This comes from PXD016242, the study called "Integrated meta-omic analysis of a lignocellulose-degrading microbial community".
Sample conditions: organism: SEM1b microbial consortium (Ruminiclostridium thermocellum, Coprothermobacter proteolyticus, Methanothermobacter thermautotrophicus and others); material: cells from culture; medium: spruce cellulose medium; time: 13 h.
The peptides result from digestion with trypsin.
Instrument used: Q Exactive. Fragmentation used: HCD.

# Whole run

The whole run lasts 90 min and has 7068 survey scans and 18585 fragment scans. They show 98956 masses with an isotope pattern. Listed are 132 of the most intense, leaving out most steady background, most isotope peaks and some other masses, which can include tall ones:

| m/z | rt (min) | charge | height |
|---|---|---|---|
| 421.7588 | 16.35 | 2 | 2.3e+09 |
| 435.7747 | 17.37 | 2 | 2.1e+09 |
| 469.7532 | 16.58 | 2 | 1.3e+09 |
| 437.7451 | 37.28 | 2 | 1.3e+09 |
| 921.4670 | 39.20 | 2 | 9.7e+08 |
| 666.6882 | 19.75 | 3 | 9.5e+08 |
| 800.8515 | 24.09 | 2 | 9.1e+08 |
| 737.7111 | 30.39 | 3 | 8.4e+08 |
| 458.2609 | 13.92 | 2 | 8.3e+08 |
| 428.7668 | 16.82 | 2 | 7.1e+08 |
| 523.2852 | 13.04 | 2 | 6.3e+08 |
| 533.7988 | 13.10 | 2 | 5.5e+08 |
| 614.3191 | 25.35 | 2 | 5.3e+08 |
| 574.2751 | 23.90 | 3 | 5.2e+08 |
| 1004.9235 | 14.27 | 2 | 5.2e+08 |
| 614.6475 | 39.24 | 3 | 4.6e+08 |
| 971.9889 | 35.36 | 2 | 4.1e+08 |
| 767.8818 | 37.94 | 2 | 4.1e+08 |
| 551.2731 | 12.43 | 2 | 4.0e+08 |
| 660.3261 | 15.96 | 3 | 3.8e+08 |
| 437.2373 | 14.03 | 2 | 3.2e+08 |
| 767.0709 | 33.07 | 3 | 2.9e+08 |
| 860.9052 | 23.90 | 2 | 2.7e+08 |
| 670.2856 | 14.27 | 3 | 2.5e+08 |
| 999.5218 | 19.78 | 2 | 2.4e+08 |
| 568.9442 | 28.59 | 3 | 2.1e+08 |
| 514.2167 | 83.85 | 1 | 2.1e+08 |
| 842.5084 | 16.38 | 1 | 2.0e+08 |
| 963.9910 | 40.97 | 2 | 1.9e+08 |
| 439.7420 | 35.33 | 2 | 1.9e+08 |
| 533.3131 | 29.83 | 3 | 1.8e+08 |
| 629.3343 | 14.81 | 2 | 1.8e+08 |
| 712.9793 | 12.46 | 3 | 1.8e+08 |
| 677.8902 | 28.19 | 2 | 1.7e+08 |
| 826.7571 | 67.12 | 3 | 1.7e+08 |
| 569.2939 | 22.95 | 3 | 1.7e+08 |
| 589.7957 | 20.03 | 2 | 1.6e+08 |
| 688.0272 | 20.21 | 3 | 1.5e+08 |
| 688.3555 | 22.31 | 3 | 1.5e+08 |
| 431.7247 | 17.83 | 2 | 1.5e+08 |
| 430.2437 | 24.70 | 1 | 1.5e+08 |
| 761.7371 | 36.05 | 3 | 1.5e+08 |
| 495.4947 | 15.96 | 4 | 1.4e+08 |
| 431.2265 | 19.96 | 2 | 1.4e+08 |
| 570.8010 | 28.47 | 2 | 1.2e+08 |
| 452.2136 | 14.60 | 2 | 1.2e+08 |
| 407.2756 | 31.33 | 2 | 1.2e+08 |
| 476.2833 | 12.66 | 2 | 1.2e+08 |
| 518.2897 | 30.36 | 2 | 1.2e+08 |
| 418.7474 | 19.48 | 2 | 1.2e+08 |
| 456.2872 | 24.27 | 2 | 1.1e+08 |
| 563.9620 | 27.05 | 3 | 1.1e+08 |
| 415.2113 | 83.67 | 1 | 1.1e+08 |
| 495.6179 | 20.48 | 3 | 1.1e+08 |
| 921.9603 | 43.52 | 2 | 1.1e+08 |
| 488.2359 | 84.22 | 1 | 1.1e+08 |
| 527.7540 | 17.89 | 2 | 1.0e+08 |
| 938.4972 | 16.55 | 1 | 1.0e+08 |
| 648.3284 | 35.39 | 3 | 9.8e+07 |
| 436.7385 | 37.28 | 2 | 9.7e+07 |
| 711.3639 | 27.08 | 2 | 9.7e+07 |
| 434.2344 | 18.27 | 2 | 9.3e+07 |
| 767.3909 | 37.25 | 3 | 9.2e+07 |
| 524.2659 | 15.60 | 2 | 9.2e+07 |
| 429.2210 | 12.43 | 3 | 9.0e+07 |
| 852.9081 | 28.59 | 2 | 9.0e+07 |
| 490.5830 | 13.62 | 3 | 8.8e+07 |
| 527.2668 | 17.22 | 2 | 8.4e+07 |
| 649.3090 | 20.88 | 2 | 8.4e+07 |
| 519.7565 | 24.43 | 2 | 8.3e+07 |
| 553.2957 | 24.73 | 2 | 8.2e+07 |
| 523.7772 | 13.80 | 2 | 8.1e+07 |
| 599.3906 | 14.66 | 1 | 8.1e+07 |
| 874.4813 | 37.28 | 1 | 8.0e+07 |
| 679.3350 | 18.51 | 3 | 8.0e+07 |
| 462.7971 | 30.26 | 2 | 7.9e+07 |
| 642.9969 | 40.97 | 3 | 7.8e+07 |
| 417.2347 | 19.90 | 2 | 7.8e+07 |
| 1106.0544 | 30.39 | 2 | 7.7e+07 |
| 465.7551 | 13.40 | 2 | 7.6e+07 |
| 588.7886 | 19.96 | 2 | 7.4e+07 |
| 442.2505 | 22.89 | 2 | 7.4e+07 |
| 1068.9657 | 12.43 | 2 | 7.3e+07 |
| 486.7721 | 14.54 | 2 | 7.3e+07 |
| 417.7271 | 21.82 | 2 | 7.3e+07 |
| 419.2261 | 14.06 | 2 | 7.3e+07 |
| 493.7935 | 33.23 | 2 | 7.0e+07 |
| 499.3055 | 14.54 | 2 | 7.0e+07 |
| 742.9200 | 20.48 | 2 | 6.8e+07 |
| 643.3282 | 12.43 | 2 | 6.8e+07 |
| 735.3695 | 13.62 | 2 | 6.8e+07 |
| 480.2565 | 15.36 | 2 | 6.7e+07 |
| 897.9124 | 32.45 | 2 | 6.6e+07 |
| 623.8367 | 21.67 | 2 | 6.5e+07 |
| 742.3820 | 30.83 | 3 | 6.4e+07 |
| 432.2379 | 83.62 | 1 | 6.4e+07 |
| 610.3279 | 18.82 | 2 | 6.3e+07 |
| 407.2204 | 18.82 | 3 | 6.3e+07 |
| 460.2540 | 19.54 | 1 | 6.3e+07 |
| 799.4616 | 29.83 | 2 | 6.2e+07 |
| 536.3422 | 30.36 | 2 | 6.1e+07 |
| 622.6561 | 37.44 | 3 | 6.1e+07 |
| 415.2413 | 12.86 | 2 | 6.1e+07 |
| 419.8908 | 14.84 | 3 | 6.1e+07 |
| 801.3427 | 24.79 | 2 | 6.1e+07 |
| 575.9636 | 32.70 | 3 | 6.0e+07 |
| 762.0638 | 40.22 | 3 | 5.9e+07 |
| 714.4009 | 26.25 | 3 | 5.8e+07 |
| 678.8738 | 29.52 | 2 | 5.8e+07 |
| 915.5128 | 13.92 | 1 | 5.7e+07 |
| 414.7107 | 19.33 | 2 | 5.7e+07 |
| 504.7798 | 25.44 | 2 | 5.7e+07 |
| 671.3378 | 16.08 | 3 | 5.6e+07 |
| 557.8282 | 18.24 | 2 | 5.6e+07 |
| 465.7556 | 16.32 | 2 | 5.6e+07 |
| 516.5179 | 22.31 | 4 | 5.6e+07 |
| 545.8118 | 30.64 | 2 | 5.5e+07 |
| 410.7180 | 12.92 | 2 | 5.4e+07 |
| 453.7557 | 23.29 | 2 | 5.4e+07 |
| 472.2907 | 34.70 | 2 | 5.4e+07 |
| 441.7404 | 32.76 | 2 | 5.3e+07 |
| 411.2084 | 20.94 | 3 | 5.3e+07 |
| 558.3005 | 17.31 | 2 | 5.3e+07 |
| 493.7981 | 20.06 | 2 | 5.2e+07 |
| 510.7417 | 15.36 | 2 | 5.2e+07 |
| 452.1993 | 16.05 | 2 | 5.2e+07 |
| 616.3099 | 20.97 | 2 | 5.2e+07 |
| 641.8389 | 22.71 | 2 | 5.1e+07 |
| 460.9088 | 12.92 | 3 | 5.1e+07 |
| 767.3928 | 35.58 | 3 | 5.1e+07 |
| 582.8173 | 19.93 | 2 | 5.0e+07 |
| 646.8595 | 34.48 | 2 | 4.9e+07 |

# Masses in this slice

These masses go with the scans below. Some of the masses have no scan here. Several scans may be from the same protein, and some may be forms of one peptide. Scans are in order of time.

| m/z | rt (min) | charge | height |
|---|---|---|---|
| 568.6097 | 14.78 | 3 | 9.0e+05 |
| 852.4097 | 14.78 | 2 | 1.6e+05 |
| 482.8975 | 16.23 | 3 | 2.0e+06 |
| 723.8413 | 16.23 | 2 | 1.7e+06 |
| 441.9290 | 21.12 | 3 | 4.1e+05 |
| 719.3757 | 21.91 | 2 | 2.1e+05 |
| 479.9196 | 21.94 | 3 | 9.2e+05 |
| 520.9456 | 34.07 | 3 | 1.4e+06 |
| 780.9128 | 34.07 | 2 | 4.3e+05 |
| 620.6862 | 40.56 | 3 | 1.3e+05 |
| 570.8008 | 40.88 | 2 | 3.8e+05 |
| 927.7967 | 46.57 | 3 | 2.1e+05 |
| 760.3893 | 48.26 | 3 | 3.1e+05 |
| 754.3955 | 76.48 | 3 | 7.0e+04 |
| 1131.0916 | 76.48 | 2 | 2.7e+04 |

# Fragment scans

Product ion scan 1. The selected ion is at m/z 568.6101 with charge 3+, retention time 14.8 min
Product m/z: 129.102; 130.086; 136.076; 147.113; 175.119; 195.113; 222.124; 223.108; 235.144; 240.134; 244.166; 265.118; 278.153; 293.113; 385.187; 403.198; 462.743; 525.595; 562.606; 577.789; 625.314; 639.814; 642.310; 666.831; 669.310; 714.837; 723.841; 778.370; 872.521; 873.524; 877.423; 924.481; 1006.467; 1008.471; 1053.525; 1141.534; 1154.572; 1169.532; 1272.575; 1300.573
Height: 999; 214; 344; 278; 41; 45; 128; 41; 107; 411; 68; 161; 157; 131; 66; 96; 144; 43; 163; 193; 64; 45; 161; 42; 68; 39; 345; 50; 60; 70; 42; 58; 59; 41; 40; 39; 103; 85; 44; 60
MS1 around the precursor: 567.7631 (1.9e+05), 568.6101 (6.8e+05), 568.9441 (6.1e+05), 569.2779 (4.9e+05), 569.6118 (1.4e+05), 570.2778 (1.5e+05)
Assignment: EKYETEVRPYMMK (confidence 99%)
From: Large ribosomal subunit protein uL5 (rplE, B5Y976, Coprothermobacter proteolyticus)
Peak identities: y1-18 = 129.102 | b2-18 = 240.134 | y11(2+) = 723.841 | Imm-Y = 136.076 | y1 = 147.113 | y1-17 = 130.086 | y9(2+) = 577.789 | parent-18(3+) = 562.606 | int(YE-28) = 265.118 | y10(2+) = 642.310 | y2 = 278.153 | y7(2+) = 462.743 | int(YE) = 293.113 | y9 = 1154.572 | b3-18 = 403.198 | y5 = 669.310 | y7 = 924.481 | y12(3+) = 525.595 | y8 = 1053.525 | y11-18(2+) = 714.837

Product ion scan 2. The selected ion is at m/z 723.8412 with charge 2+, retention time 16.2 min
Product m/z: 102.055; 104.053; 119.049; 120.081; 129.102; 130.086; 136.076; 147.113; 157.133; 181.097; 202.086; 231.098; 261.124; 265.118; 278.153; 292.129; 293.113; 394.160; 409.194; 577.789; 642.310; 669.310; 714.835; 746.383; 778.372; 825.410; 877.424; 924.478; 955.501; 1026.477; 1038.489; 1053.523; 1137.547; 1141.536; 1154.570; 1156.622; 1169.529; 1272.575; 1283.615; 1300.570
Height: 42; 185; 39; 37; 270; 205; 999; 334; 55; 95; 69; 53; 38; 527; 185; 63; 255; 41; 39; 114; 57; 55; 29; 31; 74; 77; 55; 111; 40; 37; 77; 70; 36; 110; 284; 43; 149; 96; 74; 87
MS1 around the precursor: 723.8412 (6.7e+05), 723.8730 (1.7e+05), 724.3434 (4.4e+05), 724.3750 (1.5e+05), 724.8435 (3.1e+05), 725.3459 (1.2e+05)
Against scan 1, the neutral mass is about 257.14 Da lighter. The peaks in common include scan 1's y1, y2, y5, y7, y8, y9, y9(2+) and y10(2+).
Assignment: YETEVRPYMMK (confidence 99%)
From: Large ribosomal subunit protein uL5 (rplE, B5Y976, Coprothermobacter proteolyticus)
Peak identities: Imm-Y = 136.076 | a2 = 265.118 | y1 = 147.113 | y9 = 1154.570 | y1-18 = 129.102 | b2 = 293.113 | y1-17 = 130.086 | Imm-M = 104.053 | y2 = 278.153 | b9 = 1169.529 | y9(2+) = 577.789 | y7 = 924.478 | a9 = 1141.536 | a10 = 1272.575 | b10 = 1300.570 | b8 = 1038.489 | y6 = 825.410 | y10 = 1283.615 | b6 = 778.372 | y8 = 1053.523 | y10(2+) = 642.310 | y5 = 669.310 | int(ET) = 231.098 | Imm-E = 102.055 | b3 = 394.160 | y3 = 409.194 | y2-17 = 261.124 | y9-17 = 1137.547 | parent-18(2+) = 714.835

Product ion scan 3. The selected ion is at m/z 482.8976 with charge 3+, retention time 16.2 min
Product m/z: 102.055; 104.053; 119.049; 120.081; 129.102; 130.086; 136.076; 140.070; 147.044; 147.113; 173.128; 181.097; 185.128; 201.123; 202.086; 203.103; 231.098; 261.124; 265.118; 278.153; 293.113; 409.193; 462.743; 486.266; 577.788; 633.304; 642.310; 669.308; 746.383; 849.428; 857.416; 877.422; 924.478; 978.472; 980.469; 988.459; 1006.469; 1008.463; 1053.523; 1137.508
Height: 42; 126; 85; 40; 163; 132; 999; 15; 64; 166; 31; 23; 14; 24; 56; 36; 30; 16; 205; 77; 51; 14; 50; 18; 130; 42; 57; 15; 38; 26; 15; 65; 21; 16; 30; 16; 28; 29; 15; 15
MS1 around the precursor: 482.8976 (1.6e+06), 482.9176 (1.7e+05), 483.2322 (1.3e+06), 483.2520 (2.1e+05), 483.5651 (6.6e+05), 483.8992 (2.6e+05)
The same neutral mass as scan 2, at another charge and at about the same time. Shared peaks include scan 2's y1, y2, y3, y5, y7, y8, y9(2+) and y10(2+).
Assignment: YETEVRPYMMK (confidence 99%)
From: Large ribosomal subunit protein uL5 (rplE, B5Y976, Coprothermobacter proteolyticus)
Peak identities: Imm-Y = 136.076 | a2 = 265.118 | y1 = 147.113 | y1-18 = 129.102 | y1-17 = 130.086 | y9(2+) = 577.788 | Imm-M = 104.053 | y2 = 278.153 | y10(2+) = 642.310 | b2 = 293.113 | y7(2+) = 462.743 | Imm-E = 102.055 | y10-18(2+) = 633.304 | int(ET-28) = 203.103 | int(ET) = 231.098 | y7 = 924.478 | int(TEVR) = 486.266 | y2-17 = 261.124 | y5 = 669.308 | b7-18 = 857.416 | y8 = 1053.523 | y3 = 409.193

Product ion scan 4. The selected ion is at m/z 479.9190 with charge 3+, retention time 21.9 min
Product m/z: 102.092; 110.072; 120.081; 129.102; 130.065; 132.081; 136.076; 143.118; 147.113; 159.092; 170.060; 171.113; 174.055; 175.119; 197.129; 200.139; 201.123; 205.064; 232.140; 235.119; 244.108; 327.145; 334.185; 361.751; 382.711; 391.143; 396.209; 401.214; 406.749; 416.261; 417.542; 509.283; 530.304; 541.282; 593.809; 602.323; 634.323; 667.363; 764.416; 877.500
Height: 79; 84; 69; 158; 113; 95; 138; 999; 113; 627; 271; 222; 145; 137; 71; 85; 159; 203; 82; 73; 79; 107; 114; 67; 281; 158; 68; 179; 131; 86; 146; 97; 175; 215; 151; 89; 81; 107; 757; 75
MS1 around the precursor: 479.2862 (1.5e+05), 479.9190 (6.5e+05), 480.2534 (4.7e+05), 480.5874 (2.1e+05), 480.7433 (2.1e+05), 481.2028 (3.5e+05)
Assignment: AVWGM(ox)LPHNALGR (confidence 99%)
From: Large ribosomal subunit protein uL13 (rplM, F4LSW9, Tepidanaerobacter acetatoxydans)
Peak identities: a2 = 143.118 | y7 = 764.416 | Imm-W = 159.092 | y7(2+) = 382.711 | b2 = 171.113 | y10(2+) = 541.282 | int(GM(ox)) = 205.064 | y5 = 530.304 | int(WGM(ox)) = 391.143 | y1 = 175.119 | y6(2+) = 334.185 | y6 = 667.363 | y10-64(2+) = 509.283 | y11-64(2+) = 602.323 | y4 = 416.261 | Imm-H = 110.072 | y2 = 232.140 | y11(2+) = 634.323 | int(WG) = 244.108 | y8 = 877.500 | int(PH) = 235.119

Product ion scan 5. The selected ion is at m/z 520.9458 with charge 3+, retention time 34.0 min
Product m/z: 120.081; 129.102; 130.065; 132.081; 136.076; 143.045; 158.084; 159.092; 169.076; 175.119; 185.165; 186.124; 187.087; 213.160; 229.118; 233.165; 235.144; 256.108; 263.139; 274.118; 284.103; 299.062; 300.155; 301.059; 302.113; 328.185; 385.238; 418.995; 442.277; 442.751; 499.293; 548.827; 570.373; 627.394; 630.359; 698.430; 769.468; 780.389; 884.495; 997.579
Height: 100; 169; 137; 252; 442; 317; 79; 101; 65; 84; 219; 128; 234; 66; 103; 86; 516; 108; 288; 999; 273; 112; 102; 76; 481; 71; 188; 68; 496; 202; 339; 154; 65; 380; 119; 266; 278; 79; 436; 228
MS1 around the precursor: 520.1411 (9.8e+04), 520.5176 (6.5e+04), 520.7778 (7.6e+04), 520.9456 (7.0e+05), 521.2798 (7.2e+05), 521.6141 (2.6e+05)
Assignment: DWYVIDAAGKPLGR (confidence 99%)
From: Large ribosomal subunit protein uL13 (rplM, F4LSW9, Tepidanaerobacter acetatoxydans)
Peak identities: a2 = 274.118 | int(YV-28) = 235.144 | y4 = 442.277 | b2 = 302.113 | Imm-Y = 136.076 | y9 = 884.495 | y6 = 627.394 | y10(2+) = 499.293 | int(YV) = 263.139 | y8 = 769.468 | b2-18 = 284.103 | y7 = 698.430 | y10 = 997.579 | int(VI-28) = 185.165 | y9(2+) = 442.751 | y8(2+) = 385.238 | y11(2+) = 548.827 | int(GK) = 186.124 | y12(2+) = 630.359 | int(ID) = 229.118 | int(IDA) = 300.155 | Imm-W = 159.092 | y1 = 175.119 | int(VID) = 328.185 | int(VI) = 213.160 | y5 = 570.373

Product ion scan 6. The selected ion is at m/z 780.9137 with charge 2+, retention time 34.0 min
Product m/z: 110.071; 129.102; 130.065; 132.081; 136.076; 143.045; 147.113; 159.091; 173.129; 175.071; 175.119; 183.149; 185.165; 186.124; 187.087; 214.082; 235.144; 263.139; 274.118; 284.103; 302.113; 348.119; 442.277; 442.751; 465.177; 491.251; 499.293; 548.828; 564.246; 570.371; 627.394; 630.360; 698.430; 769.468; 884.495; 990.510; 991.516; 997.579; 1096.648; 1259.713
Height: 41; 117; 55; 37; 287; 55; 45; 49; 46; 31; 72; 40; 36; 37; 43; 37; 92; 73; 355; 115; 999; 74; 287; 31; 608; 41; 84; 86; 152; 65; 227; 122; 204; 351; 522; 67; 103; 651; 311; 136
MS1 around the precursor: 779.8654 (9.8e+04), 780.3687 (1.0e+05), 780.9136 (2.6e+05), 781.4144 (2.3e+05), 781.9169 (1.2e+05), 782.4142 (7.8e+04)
The same neutral mass as scan 5, in a different charge state and at about the same time. The peaks in common include that scan's y7, y8, y9, y9(2+), y10, y10(2+), y11(2+) and y12(2+).
Assignment: DWYVIDAAGKPLGR (confidence 99%)
From: Large ribosomal subunit protein uL13 (rplM, F4LSW9, Tepidanaerobacter acetatoxydans)
Peak identities: b2 = 302.113 | y10 = 997.579 | b3 = 465.177 | y9 = 884.495 | a2 = 274.118 | y8 = 769.468 | y11 = 1096.648 | Imm-Y = 136.076 | y4 = 442.277 | y6 = 627.394 | y7 = 698.430 | b4 = 564.246 | y12 = 1259.713 | y12(2+) = 630.360 | b2-18 = 284.103 | int(YV-28) = 235.144 | y11(2+) = 548.828 | y10(2+) = 499.293 | int(YV) = 263.139 | y1 = 175.119 | y5 = 570.371 | Imm-W = 159.091 | int(YVID) = 491.251 | int(GK) = 186.124 | y9(2+) = 442.751

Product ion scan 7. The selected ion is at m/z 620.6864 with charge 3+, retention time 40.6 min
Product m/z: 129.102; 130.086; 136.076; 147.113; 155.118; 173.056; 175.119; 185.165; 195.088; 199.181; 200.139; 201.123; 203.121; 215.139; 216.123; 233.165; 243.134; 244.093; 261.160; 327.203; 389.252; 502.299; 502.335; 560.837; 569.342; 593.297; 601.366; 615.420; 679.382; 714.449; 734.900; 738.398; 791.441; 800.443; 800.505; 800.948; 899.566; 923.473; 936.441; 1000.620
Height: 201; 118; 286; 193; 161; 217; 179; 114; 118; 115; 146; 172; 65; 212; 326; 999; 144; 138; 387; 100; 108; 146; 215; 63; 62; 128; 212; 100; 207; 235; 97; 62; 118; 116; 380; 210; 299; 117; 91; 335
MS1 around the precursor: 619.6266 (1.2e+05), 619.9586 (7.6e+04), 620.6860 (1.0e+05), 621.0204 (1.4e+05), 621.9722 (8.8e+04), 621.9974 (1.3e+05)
Assignment: LFLEYGHTVGQILLTR (confidence 99%)
From: Glutamate 5-kinase (proB, A3DGA8, Acetivibrio thermocellus)
Peak identities: a2 = 233.165 | b2 = 261.160 | y7 = 800.505 | y9 = 1000.620 | y8 = 899.566 | Imm-Y = 136.076 | y4 = 502.335 | int(LT) = 215.139 | y14(2+)+i = 800.948 | y12(2+) = 679.382 | y1 = 175.119 | int(TV) = 201.123 | int(LE) = 243.134 | int(GH) = 195.088 | y14-18(2+) = 791.441 | y14(2+) = 800.443 | y3 = 389.252 | y5 = 615.420 | y13-18(2+) = 734.900 | y10(2+) = 569.342

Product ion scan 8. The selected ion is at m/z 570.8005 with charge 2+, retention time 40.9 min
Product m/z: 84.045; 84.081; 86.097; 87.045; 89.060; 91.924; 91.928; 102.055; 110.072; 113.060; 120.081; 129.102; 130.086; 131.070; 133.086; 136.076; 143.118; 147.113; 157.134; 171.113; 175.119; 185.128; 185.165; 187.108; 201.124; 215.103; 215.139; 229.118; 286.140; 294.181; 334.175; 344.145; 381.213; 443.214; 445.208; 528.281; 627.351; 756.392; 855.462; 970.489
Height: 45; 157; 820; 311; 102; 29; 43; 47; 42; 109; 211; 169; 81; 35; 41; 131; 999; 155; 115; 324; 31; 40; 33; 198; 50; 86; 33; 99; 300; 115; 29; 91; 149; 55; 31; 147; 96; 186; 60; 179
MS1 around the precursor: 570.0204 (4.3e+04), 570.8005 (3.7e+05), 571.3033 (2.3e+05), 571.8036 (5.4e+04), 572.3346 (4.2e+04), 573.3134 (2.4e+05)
Assignment: GLDVEVFSFK (confidence 99%)
From: Acylneuraminate cytidylyltransferase (Cthe_2230, A3DHK3, Acetivibrio thermocellus)
Peak identities: a2 = 143.118 | Imm-L/I = 86.097 | b2 = 171.113 | b3 = 286.140 | Imm-F = 120.081 | int(DV-28) = 187.108 | y6 = 756.392 | y8 = 970.489 | y1-18 = 129.102 | Imm-K-17 = 84.081 | y1 = 147.113 | y3 = 381.213 | y4 = 528.281 | y2 = 294.181 | int(LD) = 229.118 | y5 = 627.351 | int(DVE) = 344.145 | int(DV) = 215.103 | y1-17 = 130.086 | y7 = 855.462 | int(DVEV) = 443.214 | int(LD-28) = 201.124 | Imm-E = 102.055 | Imm-E-18 = 84.045 | int(VFS) = 334.175

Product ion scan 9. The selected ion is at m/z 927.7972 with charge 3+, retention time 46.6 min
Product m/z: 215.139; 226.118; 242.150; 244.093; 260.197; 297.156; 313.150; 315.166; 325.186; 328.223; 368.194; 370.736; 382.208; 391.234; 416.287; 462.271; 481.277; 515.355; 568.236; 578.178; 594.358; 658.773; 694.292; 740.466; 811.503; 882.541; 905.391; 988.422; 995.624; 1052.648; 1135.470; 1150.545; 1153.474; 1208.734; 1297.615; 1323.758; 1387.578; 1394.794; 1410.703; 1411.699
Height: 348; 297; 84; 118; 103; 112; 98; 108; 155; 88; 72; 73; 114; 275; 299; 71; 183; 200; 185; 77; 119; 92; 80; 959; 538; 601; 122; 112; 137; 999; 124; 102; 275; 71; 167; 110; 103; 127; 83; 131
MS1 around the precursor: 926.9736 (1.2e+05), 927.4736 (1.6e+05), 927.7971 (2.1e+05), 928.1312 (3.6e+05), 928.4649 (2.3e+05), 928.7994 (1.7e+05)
Assignment: no peptide assigned

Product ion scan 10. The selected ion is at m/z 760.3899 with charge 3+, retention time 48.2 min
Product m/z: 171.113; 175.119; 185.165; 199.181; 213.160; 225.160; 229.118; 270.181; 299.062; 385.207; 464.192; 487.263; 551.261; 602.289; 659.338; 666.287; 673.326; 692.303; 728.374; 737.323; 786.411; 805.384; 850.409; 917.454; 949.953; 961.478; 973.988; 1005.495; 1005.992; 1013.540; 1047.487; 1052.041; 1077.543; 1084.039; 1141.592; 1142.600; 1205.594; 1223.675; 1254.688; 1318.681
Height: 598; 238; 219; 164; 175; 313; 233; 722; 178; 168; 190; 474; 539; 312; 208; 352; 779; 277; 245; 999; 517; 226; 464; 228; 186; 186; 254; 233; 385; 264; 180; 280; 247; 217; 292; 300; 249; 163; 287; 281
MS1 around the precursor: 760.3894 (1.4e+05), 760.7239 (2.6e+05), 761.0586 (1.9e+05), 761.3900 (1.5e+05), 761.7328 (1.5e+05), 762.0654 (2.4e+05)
Assignment: IGVLDYYHLQNLIADTQM(ox)R (confidence 99%)
From: Flotillin-like protein FloA (floA, A3DDR3, Acetivibrio thermocellus)
Peak identities: y6 = 737.323 | y6-64 = 673.326 | b3 = 270.181 | b2 = 171.113 | y4 = 551.261 | y7-64 = 786.411 | y4-64 = 487.263 | y7 = 850.409 | y16(2+)+i = 1005.992 | y5 = 666.287 | y5-64 = 602.289 | y10-64+i = 1142.600 | y10-64 = 1141.592 | y11-64 = 1254.688 | y11 = 1318.681 | y9-64 = 1013.540 | y10 = 1205.594 | y9 = 1077.543 | y12(2+) = 728.374 | y1 = 175.119 | y16(2+) = 1005.495 | int(LD) = 229.118 | int(VL-28) = 185.165 | int(YYH) = 464.192 | b8 = 961.478 | int(VL) = 213.160 | int(GVLD) = 385.207

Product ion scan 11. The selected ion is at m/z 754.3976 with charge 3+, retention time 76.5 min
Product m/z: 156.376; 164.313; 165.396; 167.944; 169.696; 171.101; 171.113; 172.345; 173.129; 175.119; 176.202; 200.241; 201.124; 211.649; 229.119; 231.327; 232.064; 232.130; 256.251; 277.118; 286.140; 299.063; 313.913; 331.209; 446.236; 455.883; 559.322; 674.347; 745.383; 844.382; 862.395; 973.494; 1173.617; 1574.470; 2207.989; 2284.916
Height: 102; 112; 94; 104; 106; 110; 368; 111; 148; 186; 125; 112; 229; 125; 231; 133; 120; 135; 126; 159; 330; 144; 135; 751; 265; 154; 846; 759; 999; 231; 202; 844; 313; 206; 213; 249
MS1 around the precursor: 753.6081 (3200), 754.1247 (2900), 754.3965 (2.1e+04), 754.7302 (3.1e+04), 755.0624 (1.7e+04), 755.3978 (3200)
Assignment: GLDAGTAFEILSIDIADIDVGR (confidence 99%)
From: Flotillin-like protein FloA (floA, A3DDR3, Acetivibrio thermocellus)
Peak identities: y7 = 745.383 | y5 = 559.322 | y9 = 973.494 | y6 = 674.347 | y3 = 331.209 | b2 = 171.113 | b3 = 286.140 | y11 = 1173.617 | y4 = 446.236 | int(LD) = 229.119 | b9-18 = 844.382 | int(LS) = 201.124 | b9 = 862.395 | y1 = 175.119 | int(FE) = 277.118 | int(LS-28) = 173.129

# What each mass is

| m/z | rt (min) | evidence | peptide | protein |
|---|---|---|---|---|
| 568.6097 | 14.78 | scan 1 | EKYETEVRPYMMK | rplE |
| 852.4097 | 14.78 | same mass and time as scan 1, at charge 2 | EKYETEVRPYMMK | rplE |
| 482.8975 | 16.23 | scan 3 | YETEVRPYMMK | rplE |
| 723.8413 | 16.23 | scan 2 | YETEVRPYMMK | rplE |
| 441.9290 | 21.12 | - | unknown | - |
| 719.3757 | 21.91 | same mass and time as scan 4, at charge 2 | AVWGM(ox)LPHNALGR | rplM |
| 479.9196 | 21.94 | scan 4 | AVWGM(ox)LPHNALGR | rplM |
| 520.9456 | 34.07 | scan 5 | DWYVIDAAGKPLGR | rplM |
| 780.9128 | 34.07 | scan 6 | DWYVIDAAGKPLGR | rplM |
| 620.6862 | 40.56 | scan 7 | LFLEYGHTVGQILLTR | proB |
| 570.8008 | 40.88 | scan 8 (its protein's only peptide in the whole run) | GLDVEVFSFK | Acylneuraminate cytidylyltransferase (A3DHK3) (rests on one peptide) |
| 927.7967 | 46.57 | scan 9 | unknown | - |
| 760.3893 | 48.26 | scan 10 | IGVLDYYHLQNLIADTQM(ox)R | floA |
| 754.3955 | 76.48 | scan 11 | GLDAGTAFEILSIDIADIDVGR | floA |
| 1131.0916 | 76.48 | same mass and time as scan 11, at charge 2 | GLDAGTAFEILSIDIADIDVGR | floA |

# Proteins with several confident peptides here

- Scans 1, 2 and 3: 2 peptides of Large ribosomal subunit protein uL5 (rplE, B5Y976, Coprothermobacter proteolyticus). These scans cover residues 5-17 of its 179 residues.
- Scans 4, 5 and 6: 2 peptides of Large ribosomal subunit protein uL13 (rplM, F4LSW9, Tepidanaerobacter acetatoxydans). These scans cover residues 14-27 and 104-116 of its 144 residues.
- Scans 10 and 11: 2 peptides of Flotillin-like protein FloA (floA, A3DDR3, Acetivibrio thermocellus). These scans cover residues 206-227 and 294-312 of its 329 residues.